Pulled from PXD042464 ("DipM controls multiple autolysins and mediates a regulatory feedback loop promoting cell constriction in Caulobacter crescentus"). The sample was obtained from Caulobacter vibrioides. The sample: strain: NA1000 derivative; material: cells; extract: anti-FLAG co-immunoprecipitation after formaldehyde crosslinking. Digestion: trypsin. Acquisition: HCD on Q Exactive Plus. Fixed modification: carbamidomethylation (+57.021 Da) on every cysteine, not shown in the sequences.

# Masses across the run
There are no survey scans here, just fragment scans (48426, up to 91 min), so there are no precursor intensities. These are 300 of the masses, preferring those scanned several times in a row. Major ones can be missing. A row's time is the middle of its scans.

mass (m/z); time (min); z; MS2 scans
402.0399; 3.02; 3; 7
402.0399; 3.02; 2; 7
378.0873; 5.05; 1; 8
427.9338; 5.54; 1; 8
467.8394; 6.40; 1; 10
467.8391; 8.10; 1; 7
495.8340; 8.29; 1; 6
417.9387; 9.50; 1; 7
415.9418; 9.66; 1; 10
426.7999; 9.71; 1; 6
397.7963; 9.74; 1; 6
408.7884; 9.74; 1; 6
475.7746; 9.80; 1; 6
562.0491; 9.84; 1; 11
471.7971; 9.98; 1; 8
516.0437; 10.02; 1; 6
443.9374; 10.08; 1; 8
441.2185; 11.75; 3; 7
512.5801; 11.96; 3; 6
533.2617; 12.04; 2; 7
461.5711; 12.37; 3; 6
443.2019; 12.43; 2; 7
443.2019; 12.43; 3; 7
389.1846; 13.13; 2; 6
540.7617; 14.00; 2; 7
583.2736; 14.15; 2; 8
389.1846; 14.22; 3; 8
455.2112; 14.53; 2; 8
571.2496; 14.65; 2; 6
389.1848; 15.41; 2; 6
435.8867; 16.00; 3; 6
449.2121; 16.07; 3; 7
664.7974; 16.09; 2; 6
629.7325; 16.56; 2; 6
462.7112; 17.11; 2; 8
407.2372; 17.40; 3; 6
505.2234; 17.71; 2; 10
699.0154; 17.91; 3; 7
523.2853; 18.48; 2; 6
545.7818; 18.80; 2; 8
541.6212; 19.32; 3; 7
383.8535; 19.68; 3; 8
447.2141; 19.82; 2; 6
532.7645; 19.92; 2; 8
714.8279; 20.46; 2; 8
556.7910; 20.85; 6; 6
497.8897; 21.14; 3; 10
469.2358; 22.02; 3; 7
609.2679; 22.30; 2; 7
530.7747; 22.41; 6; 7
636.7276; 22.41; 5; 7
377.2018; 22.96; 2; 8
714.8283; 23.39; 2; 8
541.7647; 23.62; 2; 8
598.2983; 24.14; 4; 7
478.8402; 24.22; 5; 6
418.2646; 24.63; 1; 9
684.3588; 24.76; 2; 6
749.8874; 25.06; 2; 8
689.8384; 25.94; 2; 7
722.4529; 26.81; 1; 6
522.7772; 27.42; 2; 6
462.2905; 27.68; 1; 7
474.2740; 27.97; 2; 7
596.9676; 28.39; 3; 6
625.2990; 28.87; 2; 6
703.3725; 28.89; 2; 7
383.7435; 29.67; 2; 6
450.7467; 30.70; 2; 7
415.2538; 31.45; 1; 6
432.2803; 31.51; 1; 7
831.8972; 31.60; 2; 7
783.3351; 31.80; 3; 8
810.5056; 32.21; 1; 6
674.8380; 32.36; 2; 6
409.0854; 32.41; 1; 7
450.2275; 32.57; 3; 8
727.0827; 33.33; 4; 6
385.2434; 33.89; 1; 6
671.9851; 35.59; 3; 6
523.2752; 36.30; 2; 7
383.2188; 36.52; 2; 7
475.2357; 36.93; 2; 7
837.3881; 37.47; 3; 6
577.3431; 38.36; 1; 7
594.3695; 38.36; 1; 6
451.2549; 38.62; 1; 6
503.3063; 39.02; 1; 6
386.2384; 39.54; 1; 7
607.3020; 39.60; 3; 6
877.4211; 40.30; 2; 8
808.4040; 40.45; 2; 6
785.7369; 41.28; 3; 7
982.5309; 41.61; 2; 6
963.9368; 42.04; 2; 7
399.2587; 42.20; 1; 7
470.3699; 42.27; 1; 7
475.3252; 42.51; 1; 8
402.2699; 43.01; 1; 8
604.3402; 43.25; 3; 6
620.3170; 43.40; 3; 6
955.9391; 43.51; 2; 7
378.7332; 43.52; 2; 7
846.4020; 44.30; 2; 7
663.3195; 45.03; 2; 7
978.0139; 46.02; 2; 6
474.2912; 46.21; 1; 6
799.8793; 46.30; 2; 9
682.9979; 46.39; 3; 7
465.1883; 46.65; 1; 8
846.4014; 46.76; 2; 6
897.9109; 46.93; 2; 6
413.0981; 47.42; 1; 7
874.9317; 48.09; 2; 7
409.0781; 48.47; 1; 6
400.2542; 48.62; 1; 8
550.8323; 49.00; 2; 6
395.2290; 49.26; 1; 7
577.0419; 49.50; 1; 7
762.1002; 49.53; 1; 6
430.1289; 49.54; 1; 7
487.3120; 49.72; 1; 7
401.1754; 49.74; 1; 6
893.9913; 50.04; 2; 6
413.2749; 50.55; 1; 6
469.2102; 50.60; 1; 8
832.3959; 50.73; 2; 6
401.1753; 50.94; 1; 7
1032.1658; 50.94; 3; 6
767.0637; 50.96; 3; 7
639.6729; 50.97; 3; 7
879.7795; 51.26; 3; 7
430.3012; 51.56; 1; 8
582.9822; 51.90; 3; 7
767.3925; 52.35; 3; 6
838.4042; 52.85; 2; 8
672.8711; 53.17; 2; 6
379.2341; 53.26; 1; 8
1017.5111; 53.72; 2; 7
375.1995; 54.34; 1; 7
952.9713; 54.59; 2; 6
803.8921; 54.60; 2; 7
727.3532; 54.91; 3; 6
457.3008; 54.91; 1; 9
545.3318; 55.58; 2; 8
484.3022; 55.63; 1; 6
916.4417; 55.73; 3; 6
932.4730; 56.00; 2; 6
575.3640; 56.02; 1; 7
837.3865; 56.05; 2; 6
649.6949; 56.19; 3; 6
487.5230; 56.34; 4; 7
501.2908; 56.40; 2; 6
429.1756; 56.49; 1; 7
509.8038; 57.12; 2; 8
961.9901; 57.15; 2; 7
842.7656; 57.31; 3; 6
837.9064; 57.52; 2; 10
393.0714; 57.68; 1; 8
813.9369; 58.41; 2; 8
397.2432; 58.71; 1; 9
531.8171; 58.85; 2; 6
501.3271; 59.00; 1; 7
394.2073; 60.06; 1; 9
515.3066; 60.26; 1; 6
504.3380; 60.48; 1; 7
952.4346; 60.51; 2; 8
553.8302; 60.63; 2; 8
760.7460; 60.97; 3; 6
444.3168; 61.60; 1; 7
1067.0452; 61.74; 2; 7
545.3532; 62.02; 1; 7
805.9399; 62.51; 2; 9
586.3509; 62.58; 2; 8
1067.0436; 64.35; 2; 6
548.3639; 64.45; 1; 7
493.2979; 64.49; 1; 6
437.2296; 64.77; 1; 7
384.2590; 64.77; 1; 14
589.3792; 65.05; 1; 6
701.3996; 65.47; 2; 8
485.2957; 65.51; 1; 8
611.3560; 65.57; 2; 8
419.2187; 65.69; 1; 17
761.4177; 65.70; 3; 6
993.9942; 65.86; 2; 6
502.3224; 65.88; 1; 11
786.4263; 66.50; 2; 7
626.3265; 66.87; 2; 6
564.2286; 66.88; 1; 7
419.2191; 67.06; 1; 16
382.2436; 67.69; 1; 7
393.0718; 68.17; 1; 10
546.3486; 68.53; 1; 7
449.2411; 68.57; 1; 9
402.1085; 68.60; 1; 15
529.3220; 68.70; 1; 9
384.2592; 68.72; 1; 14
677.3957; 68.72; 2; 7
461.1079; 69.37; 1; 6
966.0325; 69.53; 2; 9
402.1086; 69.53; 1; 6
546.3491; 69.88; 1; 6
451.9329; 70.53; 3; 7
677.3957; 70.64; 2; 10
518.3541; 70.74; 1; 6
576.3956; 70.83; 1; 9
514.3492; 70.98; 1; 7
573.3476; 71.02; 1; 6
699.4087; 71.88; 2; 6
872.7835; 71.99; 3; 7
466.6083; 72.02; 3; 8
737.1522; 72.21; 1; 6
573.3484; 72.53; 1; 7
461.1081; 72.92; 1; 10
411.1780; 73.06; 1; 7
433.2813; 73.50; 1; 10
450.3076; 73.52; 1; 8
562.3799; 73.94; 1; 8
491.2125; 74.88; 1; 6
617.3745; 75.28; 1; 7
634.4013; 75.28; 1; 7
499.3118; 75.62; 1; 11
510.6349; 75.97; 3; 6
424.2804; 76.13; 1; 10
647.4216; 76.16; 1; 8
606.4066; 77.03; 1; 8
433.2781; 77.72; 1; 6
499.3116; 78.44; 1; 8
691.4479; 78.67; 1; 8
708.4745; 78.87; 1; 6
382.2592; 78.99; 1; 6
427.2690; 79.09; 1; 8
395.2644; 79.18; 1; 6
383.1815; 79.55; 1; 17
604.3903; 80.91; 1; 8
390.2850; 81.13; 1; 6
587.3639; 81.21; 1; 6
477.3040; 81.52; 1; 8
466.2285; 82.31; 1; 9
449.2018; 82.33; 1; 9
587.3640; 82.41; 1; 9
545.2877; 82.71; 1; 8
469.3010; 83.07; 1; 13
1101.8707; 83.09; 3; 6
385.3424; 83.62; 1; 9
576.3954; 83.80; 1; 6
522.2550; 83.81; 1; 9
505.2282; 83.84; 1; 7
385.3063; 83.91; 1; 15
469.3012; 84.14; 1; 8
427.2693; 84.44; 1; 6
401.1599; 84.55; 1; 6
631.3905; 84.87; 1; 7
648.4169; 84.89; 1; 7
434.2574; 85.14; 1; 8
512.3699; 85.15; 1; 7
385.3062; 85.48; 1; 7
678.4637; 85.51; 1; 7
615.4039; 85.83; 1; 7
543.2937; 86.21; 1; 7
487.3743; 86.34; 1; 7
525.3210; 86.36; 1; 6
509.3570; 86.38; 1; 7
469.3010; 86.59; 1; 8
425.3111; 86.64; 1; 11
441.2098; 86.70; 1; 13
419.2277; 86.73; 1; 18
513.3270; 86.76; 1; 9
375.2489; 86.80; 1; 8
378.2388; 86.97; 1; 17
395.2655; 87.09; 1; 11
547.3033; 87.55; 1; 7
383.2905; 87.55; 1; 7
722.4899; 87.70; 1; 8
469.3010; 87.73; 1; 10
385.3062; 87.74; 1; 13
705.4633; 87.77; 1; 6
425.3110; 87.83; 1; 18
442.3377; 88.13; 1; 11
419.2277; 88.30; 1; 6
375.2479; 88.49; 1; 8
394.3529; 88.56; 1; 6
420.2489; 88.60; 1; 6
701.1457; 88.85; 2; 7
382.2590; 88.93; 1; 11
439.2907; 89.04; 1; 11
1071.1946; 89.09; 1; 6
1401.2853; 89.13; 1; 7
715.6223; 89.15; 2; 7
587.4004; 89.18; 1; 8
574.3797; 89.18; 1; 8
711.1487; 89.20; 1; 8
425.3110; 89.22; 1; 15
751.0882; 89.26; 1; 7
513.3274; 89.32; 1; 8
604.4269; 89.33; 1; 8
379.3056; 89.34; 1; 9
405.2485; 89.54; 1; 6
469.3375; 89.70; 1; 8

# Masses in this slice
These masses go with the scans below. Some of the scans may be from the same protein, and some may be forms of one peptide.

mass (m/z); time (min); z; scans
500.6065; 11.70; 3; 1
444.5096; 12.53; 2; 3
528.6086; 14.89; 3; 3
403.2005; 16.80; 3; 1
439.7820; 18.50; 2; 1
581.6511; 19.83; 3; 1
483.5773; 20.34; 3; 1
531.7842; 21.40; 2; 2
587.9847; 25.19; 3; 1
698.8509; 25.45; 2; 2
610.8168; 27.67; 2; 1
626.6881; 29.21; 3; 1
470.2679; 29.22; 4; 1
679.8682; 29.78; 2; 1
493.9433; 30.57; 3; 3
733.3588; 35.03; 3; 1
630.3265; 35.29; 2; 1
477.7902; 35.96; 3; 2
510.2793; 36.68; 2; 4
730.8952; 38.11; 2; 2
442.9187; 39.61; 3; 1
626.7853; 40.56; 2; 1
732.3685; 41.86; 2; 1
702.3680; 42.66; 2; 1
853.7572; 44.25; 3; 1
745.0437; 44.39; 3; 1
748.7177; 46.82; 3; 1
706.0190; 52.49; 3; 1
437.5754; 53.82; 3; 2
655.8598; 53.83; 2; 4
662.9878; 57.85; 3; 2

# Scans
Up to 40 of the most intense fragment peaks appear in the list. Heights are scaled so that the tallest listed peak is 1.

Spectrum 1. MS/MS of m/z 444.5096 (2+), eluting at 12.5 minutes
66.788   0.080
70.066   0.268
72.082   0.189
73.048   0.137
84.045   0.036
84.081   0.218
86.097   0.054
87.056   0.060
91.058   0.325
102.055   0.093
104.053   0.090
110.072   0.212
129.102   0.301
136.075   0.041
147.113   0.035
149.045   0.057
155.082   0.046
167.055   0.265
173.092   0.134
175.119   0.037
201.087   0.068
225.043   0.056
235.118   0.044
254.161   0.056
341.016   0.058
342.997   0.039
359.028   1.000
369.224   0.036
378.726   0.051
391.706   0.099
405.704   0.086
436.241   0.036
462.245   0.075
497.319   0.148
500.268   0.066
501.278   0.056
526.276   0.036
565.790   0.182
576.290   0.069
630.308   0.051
Annotation: no ion series assigned
Shortlist: not identified

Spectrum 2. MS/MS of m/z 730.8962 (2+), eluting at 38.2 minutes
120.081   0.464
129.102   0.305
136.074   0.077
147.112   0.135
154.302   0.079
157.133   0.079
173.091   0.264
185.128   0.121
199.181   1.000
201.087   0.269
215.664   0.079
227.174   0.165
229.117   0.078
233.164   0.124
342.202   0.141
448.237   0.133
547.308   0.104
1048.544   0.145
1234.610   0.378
Annotation: no ion series assigned
Shortlist: unassigned

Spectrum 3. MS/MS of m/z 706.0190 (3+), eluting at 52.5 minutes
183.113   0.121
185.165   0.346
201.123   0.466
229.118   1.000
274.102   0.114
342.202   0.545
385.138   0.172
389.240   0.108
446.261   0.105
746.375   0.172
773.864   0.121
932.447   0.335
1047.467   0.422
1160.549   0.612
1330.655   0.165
Annotation:
389.240 → y3 +LEK
446.261 → y4 +G
746.375 → y6 +HY
932.447 → y8 +AD
1047.467 → y9 +D
1160.549 → y10 +L
1330.655 → y12 +GI
773.864 → y14^2+ +SE
229.118 → b2 +ID
342.202 → b3 +L
201.123 → a2
274.102 → int. SEG
Shortlist:
1. IDLVESEGILDADHYGLEK [0.99]
Source protein: Lon protease (lon, B8GX12)

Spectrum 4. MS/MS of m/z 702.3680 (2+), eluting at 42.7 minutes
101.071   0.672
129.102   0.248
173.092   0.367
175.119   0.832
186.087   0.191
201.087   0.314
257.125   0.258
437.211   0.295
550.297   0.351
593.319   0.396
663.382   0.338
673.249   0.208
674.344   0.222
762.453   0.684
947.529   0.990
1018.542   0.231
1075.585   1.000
Annotation:
175.119 → y1 +R
437.211 → y3 +FD
550.297 → y4 +L
663.382 → y5 +L
762.453 → y6 +V
947.529 → y8 +GQ
1075.585 → y10 +GA
201.087 → b2 +AE
593.319 → y11-H2O^2+
173.092 → a2
186.087 → int. QG
257.125 → int. QGA
101.071 → immonium Q
Shortlist:
1. AEQGAGQVLLFDR [0.99]
Source protein: Zinc protease (CCNA_03509, A0A0H3CBS2)

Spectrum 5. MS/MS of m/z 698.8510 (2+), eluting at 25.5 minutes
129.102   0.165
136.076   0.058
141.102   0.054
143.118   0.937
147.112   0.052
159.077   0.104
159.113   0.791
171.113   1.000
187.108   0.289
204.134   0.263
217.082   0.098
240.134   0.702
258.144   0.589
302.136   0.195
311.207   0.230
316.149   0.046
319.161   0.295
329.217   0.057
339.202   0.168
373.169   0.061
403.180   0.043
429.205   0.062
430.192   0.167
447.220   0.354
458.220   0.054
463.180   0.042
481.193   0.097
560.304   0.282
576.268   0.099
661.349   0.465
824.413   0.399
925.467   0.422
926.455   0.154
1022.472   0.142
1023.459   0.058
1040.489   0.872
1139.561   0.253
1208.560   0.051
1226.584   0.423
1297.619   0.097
Annotation:
147.112 → y1 +K
204.134 → y2 +G
319.161 → y3 +D
447.220 → y4 +Q
560.304 → y5 +L
661.349 → y6 +T
824.413 → y7 +Y
925.467 → y8 +T
1040.489 → y9 +D
1139.561 → y10 +V
1226.584 → y11 +S
1297.619 → y12 +A
171.113 → b2 +VA
258.144 → b3 +S
129.102 → y1-H2O
187.108 → y2-NH3
302.136 → y3-NH3
429.205 → y4-H2O
430.192 → y4-NH3
1022.472 → y9-H2O
1023.459 → y9-NH3
240.134 → b3-H2O
339.202 → b4-H2O
143.118 → a2
159.077 → int. AS
217.082 → int. DT
316.149 → int. VDT
373.169 → int. ASVD
403.180 → int. SVDT
458.220 → int. TLQD
481.193 → int. DTYT
136.076 → immonium Y
Shortlist:
1. VASVDTYTLQDGK [0.99]
Source protein: Beta-barrel assembly machine (BAM) protein BamE (bamE, A0A0H3C826)

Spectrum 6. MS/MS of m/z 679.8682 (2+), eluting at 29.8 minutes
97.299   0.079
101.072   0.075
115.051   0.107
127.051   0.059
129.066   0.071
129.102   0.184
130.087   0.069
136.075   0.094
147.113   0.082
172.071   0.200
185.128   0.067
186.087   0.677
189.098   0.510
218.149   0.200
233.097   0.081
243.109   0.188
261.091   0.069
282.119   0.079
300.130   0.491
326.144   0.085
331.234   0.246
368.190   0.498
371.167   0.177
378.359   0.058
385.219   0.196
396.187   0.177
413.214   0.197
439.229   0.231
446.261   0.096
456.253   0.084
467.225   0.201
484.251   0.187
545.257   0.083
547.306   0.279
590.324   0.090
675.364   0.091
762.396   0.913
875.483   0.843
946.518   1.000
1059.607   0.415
Annotation:
147.113 → y1 +K
218.149 → y2 +A
331.234 → y3 +L
446.261 → y4 +D
547.306 → y5 +T
675.364 → y6 +Q
762.396 → y7 +S
875.483 → y8 +I
946.518 → y9 +A
1059.607 → y10 +L
115.051 → b2 +GG
172.071 → b3 +G
300.130 → b4 +Q
413.214 → b5 +L
484.251 → b6 +A
129.102 → y1-H2O
130.087 → y1-NH3
282.119 → b4-H2O
396.187 → b5-NH3
467.225 → b6-NH3
385.219 → a5
456.253 → a6
185.128 → int. LA
186.087 → int. GQ
243.109 → int. GGQ
101.072 → immonium Q
Shortlist:
1. GGGQLAISQTDLAK [0.99]
Source protein: Poly(3-hydroxyalkanoate) polymerase (CCNA_01444, A0A0H3C9D4)

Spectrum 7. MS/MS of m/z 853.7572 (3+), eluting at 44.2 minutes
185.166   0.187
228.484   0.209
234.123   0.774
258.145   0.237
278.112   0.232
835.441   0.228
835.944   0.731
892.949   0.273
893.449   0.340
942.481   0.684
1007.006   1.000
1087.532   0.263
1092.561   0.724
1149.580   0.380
Annotation:
835.441 → y15^2+
892.949 → y16^2+ +D
942.481 → y17^2+ +V
1007.006 → y18^2+ +E
1149.580 → y21^2+ +DGL
234.123 → a2
258.145 → int. GTV
893.449 → y16^2+ M+1
Shortlist:
1. NFDGLEVDGTVAQINQDGQLNRR [0.60]
2. another sequence or form [0.40]
Source protein: TonB-dependent outer membrane receptor ChvT (chvT, A0A0H3CCA6), if the peptide is right

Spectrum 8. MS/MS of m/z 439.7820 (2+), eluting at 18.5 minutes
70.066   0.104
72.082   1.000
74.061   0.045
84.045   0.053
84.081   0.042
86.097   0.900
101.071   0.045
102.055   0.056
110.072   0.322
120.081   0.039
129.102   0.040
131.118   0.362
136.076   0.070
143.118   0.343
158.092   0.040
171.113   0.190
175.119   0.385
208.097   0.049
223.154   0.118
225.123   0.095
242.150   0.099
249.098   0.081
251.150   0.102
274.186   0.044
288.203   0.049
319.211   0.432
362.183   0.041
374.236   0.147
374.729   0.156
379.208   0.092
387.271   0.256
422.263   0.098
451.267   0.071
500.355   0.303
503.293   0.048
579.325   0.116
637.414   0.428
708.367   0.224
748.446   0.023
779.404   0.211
Annotation:
175.119 → y1 +R
274.186 → y2 +V
387.271 → y3 +L
500.355 → y4 +I
637.414 → y5 +H
319.211 → y5^2+
242.150 → b2 +LQ
379.208 → b3 +H
158.092 → y1-NH3
748.446 → y6-NH3
374.729 → y6-NH3^2+
225.123 → b2-NH3
362.183 → b3-NH3
223.154 → int. HI-CO
251.150 → int. HI
72.082 → immonium V
84.045 → immonium Q-NH3
86.097 → immonium L/I
101.071 → immonium Q
110.072 → immonium H
Shortlist:
1. LQHILVR [0.99]
Source protein: Acetolactate synthase (CCNA_02185, A0A0H3CA17)
Probable co-eluting peptide: VAEQYLR [z=2] - b2 171.113, y2 288.203, y3 451.267, y4 579.325, y5 708.367, y6 779.404

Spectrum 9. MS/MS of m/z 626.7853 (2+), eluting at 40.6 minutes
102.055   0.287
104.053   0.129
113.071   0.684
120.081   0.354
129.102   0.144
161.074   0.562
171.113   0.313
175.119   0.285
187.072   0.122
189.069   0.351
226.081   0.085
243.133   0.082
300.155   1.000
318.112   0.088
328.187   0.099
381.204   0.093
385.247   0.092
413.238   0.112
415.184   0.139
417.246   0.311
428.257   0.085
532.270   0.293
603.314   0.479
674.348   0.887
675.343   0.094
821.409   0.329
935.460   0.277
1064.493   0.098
Annotation:
175.119 → y1 +R
417.246 → y3 +LE
532.270 → y4 +D
603.314 → y5 +A
674.348 → y6 +A
821.409 → y7 +F
935.460 → y8 +N
1064.493 → y9 +E
189.069 → b2 +GM
318.112 → b3 +E
161.074 → a2
187.072 → int. AD
243.133 → int. LE
300.155 → int. ADL
102.055 → immonium E
104.053 → immonium M
120.081 → immonium F
Shortlist:
1. GMENFAADLER [0.99]
Source protein: Poly(3-hydroxyalkanoate) polymerase (CCNA_01444, A0A0H3C9D4)

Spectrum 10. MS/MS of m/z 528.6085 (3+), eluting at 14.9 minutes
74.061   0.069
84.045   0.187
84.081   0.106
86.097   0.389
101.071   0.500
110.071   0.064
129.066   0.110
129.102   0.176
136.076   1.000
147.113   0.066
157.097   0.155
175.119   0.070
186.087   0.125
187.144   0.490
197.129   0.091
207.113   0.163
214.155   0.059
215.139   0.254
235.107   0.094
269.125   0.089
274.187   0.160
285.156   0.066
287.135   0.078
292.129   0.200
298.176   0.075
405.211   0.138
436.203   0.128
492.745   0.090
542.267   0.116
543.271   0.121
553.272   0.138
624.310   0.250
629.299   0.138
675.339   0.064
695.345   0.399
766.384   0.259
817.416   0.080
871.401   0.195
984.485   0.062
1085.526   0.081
Annotation:
147.113 → y1 +K
74.061 → y1^2+
405.211 → y5
542.267 → y6 +H
629.299 → y7 +S
871.401 → y9 +NQ
436.203 → y9^2+
984.485 → y10 +I
492.745 → y10^2+
1085.526 → y11 +T
543.271 → y11^2+
157.097 → b2 +VG
285.156 → b3 +Q
129.102 → a2
269.125 → int. GQT-H2O
287.135 → int. GQT
84.045 → immonium Q-NH3
84.081 → immonium K-NH3
86.097 → immonium L/I
101.071 → immonium Q
110.071 → immonium H
Shortlist:
1. VGQTLTINQSHGGSGK [0.99]
Source protein: ABC-type sulfate transport system, periplasmic component (CCNA_00288, A0A0H3C475)
Probable co-eluting peptide: GAYAAAYNTR [z=2] - b2 129.066, y1 175.119, b3 292.129, y4 553.272, y5 624.310, y6 695.345, y7 766.384

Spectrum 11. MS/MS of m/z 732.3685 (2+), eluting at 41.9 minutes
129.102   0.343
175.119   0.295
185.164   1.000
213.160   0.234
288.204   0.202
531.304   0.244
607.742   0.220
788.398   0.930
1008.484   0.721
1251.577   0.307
Annotation:
175.119 → y1 +R
288.204 → y2 +I
531.304 → y4 +GW
788.398 → y7 +GAE
1008.484 → y9 +GY
1251.577 → y11 +DQ
213.160 → b2 +VL
185.164 → a2
Shortlist:
1. VLDQGYGAEGWIR [0.99]
Source protein: Glutathionylspermidine synthase family (CCNA_02446, A0A0H3CAN6)

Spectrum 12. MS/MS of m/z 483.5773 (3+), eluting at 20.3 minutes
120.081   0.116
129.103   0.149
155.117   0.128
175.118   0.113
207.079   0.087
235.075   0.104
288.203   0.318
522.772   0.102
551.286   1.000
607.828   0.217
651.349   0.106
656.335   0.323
Annotation:
175.118 → y1 +R
288.203 → y2 +I
522.772 → y9^2+
551.286 → y10^2+ +G
607.828 → y11^2+ +L
651.349 → y12^2+ +S
235.075 → b2 +M(+15.99)S
207.079 → a2
Shortlist:
1. M(+15.99)SLGGVRDEAEIR [0.99]
Source protein: Lon protease (lon, B8GX12)

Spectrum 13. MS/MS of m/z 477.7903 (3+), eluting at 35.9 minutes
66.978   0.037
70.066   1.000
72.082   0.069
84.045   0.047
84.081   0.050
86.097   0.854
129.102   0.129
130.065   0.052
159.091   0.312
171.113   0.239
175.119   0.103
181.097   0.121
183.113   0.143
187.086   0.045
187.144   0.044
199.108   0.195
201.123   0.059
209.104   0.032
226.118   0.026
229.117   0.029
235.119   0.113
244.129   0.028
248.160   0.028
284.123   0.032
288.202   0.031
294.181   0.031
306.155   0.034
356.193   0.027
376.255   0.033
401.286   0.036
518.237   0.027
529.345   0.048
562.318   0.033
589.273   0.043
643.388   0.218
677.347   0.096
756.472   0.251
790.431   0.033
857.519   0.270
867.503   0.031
Annotation: no ion series assigned
Shortlist: no confident match
Part of the spectrum fits: PTINQLIR [z=2] - y1 175.119, b2 199.108, y2 288.202, y3 401.286, y4 529.345, y5 643.388, y6 756.472, y7 857.519

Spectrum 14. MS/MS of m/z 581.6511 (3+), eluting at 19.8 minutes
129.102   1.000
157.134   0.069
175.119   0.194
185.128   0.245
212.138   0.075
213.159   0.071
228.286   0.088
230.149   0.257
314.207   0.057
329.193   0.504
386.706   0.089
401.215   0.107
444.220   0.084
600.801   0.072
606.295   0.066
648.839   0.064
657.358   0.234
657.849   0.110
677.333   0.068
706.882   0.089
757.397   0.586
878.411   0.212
Annotation:
175.119 → y1 +R
329.193 → y5^2+
386.706 → y6^2+ +D
444.220 → y7^2+ +D
600.801 → y10^2+ +VVD
706.882 → y12^2+ +VL
757.397 → y13^2+ +T
230.149 → b2 +TK
212.138 → b2-H2O
213.159 → int. VL
314.207 → int. TVL
Shortlist:
1. TKTVLVVDDDPTQRR [0.99]
Source protein: DNA-binding transcriptional regulator NtrC (tacA, A0A0H3CC96)

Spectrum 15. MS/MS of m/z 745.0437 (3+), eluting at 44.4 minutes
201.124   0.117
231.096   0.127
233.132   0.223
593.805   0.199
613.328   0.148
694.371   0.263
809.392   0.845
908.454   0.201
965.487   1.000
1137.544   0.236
Annotation:
694.371 → y5
809.392 → y6 +N(+0.98)
908.454 → y7 +V
965.487 → y8 +G
613.328 → b7
1137.544 → b13-H2O
201.124 → int. SI
231.096 → int. TE
Shortlist:
1. LGGGEKAPATEGSIGVN(+0.98)GYLWR [0.60]
2. another sequence or form [0.40]
Source protein: DUF3576 domain-containing protein (CCNA_03864, A0A0H3CEJ8), if the peptide is right

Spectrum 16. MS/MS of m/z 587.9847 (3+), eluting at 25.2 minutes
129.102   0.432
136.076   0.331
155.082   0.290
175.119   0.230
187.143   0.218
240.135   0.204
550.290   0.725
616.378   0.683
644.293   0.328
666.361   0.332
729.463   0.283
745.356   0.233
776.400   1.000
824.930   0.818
Annotation:
175.119 → y1 +R
616.378 → y5
729.463 → y6 +L
666.361 → y11^2+
776.400 → y13^2+ +GY
824.930 → y14^2+ +P
550.290 → y14^3+
155.082 → int. PG
136.076 → immonium Y
Shortlist:
1. IPGYTEDEKLEIAKR [0.90]
Source protein: Lon protease (lon, B8GX12)

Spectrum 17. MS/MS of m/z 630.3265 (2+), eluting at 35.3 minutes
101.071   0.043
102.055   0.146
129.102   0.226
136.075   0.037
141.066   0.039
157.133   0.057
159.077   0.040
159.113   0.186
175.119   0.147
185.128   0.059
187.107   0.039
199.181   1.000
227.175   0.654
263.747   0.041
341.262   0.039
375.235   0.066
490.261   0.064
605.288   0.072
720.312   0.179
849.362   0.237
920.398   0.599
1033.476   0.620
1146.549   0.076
Annotation:
175.119 → y1 +R
375.235 → y3 +SL
490.261 → y4 +D
605.288 → y5 +D
720.312 → y6 +D
849.362 → y7 +E
920.398 → y8 +A
1033.476 → y9 +L
1146.549 → y10 +L
227.175 → b2 +IL
199.181 → a2
157.133 → int. LA-CO
185.128 → int. LA
102.055 → immonium E
Shortlist:
1. ILLAEDDDSLR [0.99]
Source protein: Two-component receiver protein CpdR (cpdR, A0A0H3C5J9)

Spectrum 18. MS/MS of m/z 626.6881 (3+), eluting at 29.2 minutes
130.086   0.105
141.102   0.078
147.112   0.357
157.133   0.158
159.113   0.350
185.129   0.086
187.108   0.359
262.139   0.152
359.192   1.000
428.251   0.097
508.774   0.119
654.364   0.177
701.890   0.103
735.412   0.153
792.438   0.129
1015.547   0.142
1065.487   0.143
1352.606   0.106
Annotation:
147.112 → y1 +K
262.139 → y2 +D
359.192 → y3 +P
1015.547 → y9
185.129 → b2 +LA
428.251 → b4 +KD
735.412 → b7 +HGL
654.364 → b12^2+
130.086 → y1-NH3
701.890 → b13-H2O^2+
157.133 → a2
Shortlist:
1. LAKDHGLKPAEFIVPDK [0.99]
Source protein: Lon protease (lon, B8GX12)

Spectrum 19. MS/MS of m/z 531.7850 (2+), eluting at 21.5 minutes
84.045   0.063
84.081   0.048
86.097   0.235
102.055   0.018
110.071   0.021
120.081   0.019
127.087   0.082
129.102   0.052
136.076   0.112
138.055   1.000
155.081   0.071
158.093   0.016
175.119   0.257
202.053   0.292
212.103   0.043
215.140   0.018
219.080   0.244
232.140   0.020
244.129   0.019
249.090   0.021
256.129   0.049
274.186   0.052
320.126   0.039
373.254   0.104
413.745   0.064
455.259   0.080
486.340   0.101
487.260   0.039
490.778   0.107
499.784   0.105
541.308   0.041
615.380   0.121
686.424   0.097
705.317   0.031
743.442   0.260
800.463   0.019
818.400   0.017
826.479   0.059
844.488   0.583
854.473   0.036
Annotation:
175.119 → y1 +R
274.186 → y2 +V
373.254 → y3 +V
486.340 → y4 +I
615.380 → y5 +E
686.424 → y6 +A
743.442 → y7 +G
844.488 → y8 +T
219.080 → b2 +AM(+15.99)
320.126 → b3 +T
158.093 → y1-NH3
826.479 → y8-H2O
413.745 → y8-H2O^2+
487.260 → y9-H2O^2+
155.081 → b2-CH4SO
256.129 → b3-CH4SO
499.784 → prec-CH4SO^2+
249.090 → int. M(+15.99)T
84.045 → immonium E-H2O
86.097 → immonium L/I
102.055 → immonium E
Shortlist:
1. AM(+15.99)TGAEIVVR [0.99]
Source protein: Acetolactate synthase (CCNA_02185, A0A0H3CA17)

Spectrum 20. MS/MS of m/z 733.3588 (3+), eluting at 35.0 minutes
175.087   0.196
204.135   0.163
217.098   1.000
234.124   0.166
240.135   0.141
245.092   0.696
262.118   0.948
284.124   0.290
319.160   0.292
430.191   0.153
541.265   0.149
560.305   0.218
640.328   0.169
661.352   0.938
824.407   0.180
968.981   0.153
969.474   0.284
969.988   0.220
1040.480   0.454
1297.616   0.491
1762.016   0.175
Against scan 5, the neutral mass is about 801.37 Da heavier. The peaks in common include scan 5's y2, y3, y5, y6, y7, y9 and y12.
Annotation:
204.135 → y2 +GK
319.160 → y3 +D
560.305 → y5 +LQ
661.352 → y6 +T
824.407 → y7 +Y
1040.480 → y9 +DT
1297.616 → y12 +ASV
968.981 → y18^2+
262.118 → b2 +FN
430.191 → y4-NH3
245.092 → b2-NH3
234.124 → a2
284.124 → int. PAD
640.328 → int. PADEKV
969.474 → y18^2+ M+1
Shortlist:
1. FNPADEKVASVDTYTLQDGK [0.90]
Source protein: Beta-barrel assembly machine (BAM) protein BamE (bamE, A0A0H3C826)

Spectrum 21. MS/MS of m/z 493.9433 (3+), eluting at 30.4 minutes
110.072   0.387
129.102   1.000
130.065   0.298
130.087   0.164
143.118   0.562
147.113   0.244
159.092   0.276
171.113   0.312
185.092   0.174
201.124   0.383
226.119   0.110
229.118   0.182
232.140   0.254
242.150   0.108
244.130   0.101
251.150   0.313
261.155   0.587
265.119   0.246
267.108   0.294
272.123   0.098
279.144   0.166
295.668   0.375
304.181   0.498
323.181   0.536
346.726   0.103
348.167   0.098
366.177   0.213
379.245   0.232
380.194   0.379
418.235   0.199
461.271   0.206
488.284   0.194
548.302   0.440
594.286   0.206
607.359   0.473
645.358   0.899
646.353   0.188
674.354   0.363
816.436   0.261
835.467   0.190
Annotation:
147.113 → y1 +K
261.155 → y2 +N
461.271 → y4 +SI
548.302 → y5 +S
645.358 → y6 +P
323.181 → y6^2+
379.245 → b3 +KIH
607.359 → b5 +ID
304.181 → b5^2+
835.467 → b7 +ID
418.235 → b7^2+
129.102 → y1-H2O
130.087 → y1-NH3
244.130 → y2-NH3
295.668 → b5-NH3^2+
185.092 → int. PS
201.124 → int. SI
229.118 → int. ID
251.150 → int. IH
272.123 → int. PSS
366.177 → int. HID
110.072 → immonium H
Shortlist:
1. KIHIDIDPSSINK [0.99]
Source protein: Acetolactate synthase (CCNA_02185, A0A0H3CA17)

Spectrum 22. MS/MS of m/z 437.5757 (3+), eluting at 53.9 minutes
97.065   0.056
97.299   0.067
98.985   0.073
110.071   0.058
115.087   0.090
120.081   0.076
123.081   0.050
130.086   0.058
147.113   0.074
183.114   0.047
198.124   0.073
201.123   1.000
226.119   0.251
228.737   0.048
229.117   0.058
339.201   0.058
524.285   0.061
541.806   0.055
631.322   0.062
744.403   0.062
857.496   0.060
Annotation:
147.113 → y1 +K
183.114 → y3^2+ +AF
631.322 → y5 +HE
744.403 → y6 +I
857.496 → y7 +I
541.806 → y9^2+ +PQ
229.117 → b2 +DL
130.086 → y1-NH3
201.123 → a2
198.124 → int. PQ-CO
226.119 → int. PQ
339.201 → int. LPQ
110.071 → immonium H
120.081 → immonium F
Shortlist:
1. DLPQIIHEAFK [0.99]
Source protein: Acetolactate synthase (CCNA_02185, A0A0H3CA17)

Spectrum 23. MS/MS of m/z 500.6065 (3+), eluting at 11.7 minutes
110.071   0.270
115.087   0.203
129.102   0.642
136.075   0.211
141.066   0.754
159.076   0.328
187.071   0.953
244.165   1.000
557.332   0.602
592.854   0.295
Annotation:
244.165 → y2 +PK
557.332 → y11^2+
592.854 → y12^2+ +A
187.071 → b2 +AD
129.102 → y1-H2O
159.076 → a2
Shortlist:
1. ADEAATAEKVAAKPK [0.90]
Source protein: Poly(3-hydroxyalkanoate) polymerase (CCNA_01444, A0A0H3C9D4)

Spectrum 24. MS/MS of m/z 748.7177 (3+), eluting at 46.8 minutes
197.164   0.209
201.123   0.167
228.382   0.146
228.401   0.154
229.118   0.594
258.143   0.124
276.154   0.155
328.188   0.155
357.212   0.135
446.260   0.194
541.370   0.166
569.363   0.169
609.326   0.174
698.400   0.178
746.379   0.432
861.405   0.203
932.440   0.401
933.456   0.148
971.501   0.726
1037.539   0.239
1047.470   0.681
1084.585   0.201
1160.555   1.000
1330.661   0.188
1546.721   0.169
Compared with scan 3, this peptide measures about 128.10 Da heavier. Shared peaks include that scan's y4, y6, y8, y9, y10 and y12. Shifted by that mass: scan 3's b2 to 357.212 (b3 here).
Annotation:
276.154 → y2 +EK
446.260 → y4 +GL
609.326 → y5 +Y
746.379 → y6 +H
861.405 → y7 +D
932.440 → y8 +A
1047.470 → y9 +D
1160.555 → y10 +L
1330.661 → y12 +GI
1546.721 → y14 +SE
357.212 → b3 +KID
569.363 → b5 +LV
698.400 → b6 +E
971.501 → b9 +SEG
1084.585 → b10 +I
258.143 → y2-H2O
541.370 → a5
201.123 → int. ID-CO
229.118 → int. ID
328.188 → int. DLV
Shortlist:
1. KIDLVESEGILDADHYGLEK [0.99]
Source protein: Lon protease (lon, B8GX12)

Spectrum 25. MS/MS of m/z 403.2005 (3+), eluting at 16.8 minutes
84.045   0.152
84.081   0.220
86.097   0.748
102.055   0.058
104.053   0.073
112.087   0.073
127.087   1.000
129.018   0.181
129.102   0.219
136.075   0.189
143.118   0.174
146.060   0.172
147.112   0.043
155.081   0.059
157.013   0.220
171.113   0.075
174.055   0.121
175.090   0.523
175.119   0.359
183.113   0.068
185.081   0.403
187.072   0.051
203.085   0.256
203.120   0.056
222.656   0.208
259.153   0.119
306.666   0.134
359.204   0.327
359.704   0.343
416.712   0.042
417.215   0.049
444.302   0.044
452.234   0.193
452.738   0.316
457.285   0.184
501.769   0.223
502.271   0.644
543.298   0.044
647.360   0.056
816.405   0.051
Annotation: no ion series assigned
Shortlist: unidentified

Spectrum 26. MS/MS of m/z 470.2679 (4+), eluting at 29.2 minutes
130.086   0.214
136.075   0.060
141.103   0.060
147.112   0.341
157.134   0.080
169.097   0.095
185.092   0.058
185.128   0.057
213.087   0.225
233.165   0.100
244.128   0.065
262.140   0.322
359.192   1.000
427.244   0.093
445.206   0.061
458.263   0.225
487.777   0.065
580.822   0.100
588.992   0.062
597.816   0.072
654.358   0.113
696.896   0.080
Same neutral mass as scan 18, in a different charge state and at about the same time. Shared peaks include that scan's b2, b12^2+, y1, y2 and y3.
Annotation:
147.112 → y1 +K
262.140 → y2 +D
359.192 → y3 +P
458.263 → y4 +V
588.992 → y16^3+
185.128 → b2 +LA
580.822 → b11^2+
654.358 → b12^2+ +F
130.086 → y1-NH3
244.128 → y2-H2O
157.134 → a2
141.103 → int. PA-CO
169.097 → int. PA
185.092 → int. PD-CO
213.087 → int. PD
445.206 → int. PAEF
Shortlist:
1. LAKDHGLKPAEFIVPDK [0.99]
Source protein: Lon protease (lon, B8GX12)

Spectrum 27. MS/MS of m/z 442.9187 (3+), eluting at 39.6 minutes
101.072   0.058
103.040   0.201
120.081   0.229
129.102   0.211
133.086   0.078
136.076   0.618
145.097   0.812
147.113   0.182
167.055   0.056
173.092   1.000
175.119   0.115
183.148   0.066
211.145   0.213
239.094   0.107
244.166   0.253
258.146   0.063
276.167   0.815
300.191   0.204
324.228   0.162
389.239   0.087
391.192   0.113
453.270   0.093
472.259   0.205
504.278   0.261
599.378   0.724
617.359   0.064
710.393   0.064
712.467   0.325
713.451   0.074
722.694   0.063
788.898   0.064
Annotation:
175.119 → y1 +R
391.192 → y3 +DT
504.278 → y4 +L
617.359 → y5 +I
276.167 → b2 +FK
710.393 → b6
120.081 → immonium F
136.076 → immonium Y
Shortlist:
1. FKATVYILDTR [0.99]
Source protein: DUF3576 domain-containing protein (CCNA_03864, A0A0H3CEJ8)

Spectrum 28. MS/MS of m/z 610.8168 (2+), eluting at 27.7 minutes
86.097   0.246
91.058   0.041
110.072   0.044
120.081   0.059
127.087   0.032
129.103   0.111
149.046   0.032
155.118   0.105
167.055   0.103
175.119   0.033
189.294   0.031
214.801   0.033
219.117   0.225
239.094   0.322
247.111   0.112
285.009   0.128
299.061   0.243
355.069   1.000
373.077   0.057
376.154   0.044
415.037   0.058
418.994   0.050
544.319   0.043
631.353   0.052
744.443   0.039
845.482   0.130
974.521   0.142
Annotation:
175.119 → y1 +R
544.319 → y5
631.353 → y6 +S
744.443 → y7 +L
845.482 → y8 +T
974.521 → y9 +E
247.111 → b2 +M(+15.99)V
376.154 → b3 +E
219.117 → a2
86.097 → immonium L/I
Shortlist:
1. M(+15.99)VETLSANLAR [0.99]
Source protein: Poly(3-hydroxyalkanoate) polymerase (CCNA_01444, A0A0H3C9D4)

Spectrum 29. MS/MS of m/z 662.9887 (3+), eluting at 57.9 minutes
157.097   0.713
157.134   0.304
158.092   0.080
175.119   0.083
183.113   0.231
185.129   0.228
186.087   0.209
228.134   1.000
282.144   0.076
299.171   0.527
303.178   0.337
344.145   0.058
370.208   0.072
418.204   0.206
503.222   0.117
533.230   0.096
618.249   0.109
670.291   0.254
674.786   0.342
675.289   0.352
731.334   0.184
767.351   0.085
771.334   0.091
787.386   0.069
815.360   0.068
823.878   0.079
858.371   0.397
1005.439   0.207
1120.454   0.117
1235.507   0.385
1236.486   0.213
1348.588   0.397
Annotation:
175.119 → y1 +R
303.178 → y3 +GA
418.204 → y4 +D
533.230 → y5 +D
670.291 → y6 +H
771.334 → y7 +T
858.371 → y8 +S
1005.439 → y9 +F
503.222 → y9^2+
618.249 → y11^2+ +DD
1348.588 → y12 +L
674.786 → y12^2+
731.334 → y13^2+ +L
823.878 → y15^2+ +NA
157.097 → b2 +GV
228.134 → b3 +A
158.092 → y1-NH3
815.360 → y15-NH3^2+
157.134 → int. AI-CO
185.129 → int. AI
186.087 → int. NA
299.171 → int. AIN
344.145 → int. LDD
370.208 → int. AINA
675.289 → y12^2+ M+1
Shortlist:
1. GVAINALLDDFSTHDDGAR [0.99]
Source protein: N-acyl-D-glucosamine 2-epimerase (CCNA_03732, A0A0H3CCZ1)

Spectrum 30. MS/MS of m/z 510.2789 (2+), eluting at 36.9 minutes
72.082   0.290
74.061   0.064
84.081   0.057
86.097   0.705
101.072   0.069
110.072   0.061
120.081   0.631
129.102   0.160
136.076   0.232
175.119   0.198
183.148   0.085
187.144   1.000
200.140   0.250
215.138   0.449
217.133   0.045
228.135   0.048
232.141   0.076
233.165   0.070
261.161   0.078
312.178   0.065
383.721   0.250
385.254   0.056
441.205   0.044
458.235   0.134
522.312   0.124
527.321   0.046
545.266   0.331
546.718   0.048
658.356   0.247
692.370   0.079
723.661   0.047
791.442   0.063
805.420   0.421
Annotation:
175.119 → y1 +R
232.141 → y2 +G
458.235 → y4 +PE
545.266 → y5 +S
658.356 → y6 +L
805.420 → y7 +F
215.138 → b2 +TL
441.205 → y4-NH3
74.061 → a1
187.144 → a2
233.165 → int. LF-CO
261.161 → int. LF
86.097 → immonium L/I
120.081 → immonium F
Shortlist:
1. TLFLSPEGR [0.99]
Source protein: Conserved membrane protein (CCNA_02866, A0A0H3CBQ5)

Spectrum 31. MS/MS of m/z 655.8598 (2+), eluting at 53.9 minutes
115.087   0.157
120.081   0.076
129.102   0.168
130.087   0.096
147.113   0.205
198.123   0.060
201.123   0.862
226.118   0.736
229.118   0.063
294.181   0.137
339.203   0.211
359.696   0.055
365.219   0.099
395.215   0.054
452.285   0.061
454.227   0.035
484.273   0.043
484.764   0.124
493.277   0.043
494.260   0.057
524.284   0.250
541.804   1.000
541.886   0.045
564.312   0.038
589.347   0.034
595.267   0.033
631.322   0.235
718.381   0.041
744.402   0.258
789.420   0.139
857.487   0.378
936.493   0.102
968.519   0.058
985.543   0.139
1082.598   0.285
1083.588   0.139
Same neutral mass as scan 22, in a different charge state and at about the same time. The peaks in common include that scan's b2, y1, y5, y6, y7 and y9^2+.
Annotation:
147.113 → y1 +K
294.181 → y2 +F
365.219 → y3 +A
494.260 → y4 +E
631.322 → y5 +H
744.402 → y6 +I
857.487 → y7 +I
985.543 → y8 +Q
493.277 → y8^2+
1082.598 → y9 +P
541.804 → y9^2+
229.118 → b2 +DL
454.227 → b4 +PQ
129.102 → y1-H2O
130.087 → y1-NH3
968.519 → y8-NH3
484.273 → y8-H2O^2+
484.764 → y8-NH3^2+
201.123 → a2
198.123 → int. PQ-CO
226.118 → int. PQ
339.203 → int. LPQ
452.285 → int. LPQI
589.347 → int. PQIIH
120.081 → immonium F
Shortlist:
1. DLPQIIHEAFK [0.99]
Source protein: Acetolactate synthase (CCNA_02185, A0A0H3CA17)

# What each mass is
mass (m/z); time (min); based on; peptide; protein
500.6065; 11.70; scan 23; ADEAATAEKVAAKPK; Poly(3-hydroxyalkanoate) polymerase (A0A0H3C9D4)
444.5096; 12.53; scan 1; unknown; -
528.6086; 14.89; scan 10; VGQTLTINQSHGGSGK; ABC-type sulfate transport system, periplasmic component (A0A0H3C475)
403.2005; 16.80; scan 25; unknown; -
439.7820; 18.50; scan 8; LQHILVR; Acetolactate synthase (A0A0H3CA17)
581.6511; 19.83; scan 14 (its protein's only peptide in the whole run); TKTVLVVDDDPTQRR; tacA (rests on one peptide)
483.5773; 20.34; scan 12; M(+15.99)SLGGVRDEAEIR; lon
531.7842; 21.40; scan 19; AM(+15.99)TGAEIVVR; Acetolactate synthase (A0A0H3CA17)
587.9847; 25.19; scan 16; IPGYTEDEKLEIAKR; lon
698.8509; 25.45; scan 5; VASVDTYTLQDGK; bamE
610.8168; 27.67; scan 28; M(+15.99)VETLSANLAR; Poly(3-hydroxyalkanoate) polymerase (A0A0H3C9D4)
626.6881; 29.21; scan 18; LAKDHGLKPAEFIVPDK; lon
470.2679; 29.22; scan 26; LAKDHGLKPAEFIVPDK; lon
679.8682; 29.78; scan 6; GGGQLAISQTDLAK; Poly(3-hydroxyalkanoate) polymerase (A0A0H3C9D4)
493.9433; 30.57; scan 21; KIHIDIDPSSINK; Acetolactate synthase (A0A0H3CA17)
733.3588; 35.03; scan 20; FNPADEKVASVDTYTLQDGK; bamE
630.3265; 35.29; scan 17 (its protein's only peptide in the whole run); ILLAEDDDSLR; cpdR (rests on one peptide)
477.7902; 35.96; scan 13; unknown; -
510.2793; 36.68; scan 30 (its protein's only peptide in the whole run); TLFLSPEGR; Conserved membrane protein (A0A0H3CBQ5) (rests on one peptide)
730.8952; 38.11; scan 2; unknown; -
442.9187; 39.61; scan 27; FKATVYILDTR; DUF3576 domain-containing protein (A0A0H3CEJ8)
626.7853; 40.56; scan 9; GMENFAADLER; Poly(3-hydroxyalkanoate) polymerase (A0A0H3C9D4)
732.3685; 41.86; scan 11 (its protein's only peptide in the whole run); VLDQGYGAEGWIR; Glutathionylspermidine synthase family (A0A0H3CAN6) (rests on one peptide)
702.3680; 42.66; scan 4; AEQGAGQVLLFDR; Zinc protease (A0A0H3CBS2)
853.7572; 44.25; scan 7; NFDGLEVDGTVAQINQDGQLNRR (uncertain); chvT, if the peptide is right
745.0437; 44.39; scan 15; LGGGEKAPATEGSIGVN(+0.98)GYLWR (uncertain); DUF3576 domain-containing protein (A0A0H3CEJ8), if the peptide is right
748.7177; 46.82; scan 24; KIDLVESEGILDADHYGLEK; lon
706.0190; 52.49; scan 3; IDLVESEGILDADHYGLEK; lon
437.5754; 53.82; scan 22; DLPQIIHEAFK; Acetolactate synthase (A0A0H3CA17)
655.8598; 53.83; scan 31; DLPQIIHEAFK; Acetolactate synthase (A0A0H3CA17)
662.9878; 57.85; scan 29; GVAINALLDDFSTHDDGAR; N-acyl-D-glucosamine 2-epimerase (A0A0H3CCZ1)

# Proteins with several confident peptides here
- Scans 3, 12, 16, 18, 24 and 26: 5 peptides of Lon protease (lon, B8GX12). These scans cover residues 306-325, 376-388, 486-500 and 506-522 of its 799 residues.
- Scans 5 and 20: 2 peptides of Beta-barrel assembly machine (BAM) protein BamE (bamE, A0A0H3C826). These scans cover residues 95-114 of its 160 residues.
- Scans 6, 9, 23 and 28: 4 peptides of Poly(3-hydroxyalkanoate) polymerase (CCNA_01444, A0A0H3C9D4). These scans cover residues 18-32, 86-96 and 265-289 of its 672 residues.
- Scans 8, 19, 21, 22 and 31: 4 peptides of Acetolactate synthase (CCNA_02185, A0A0H3CA17). These scans cover residues 19-28, 59-65, 153-163 and 317-329 of its 601 residues.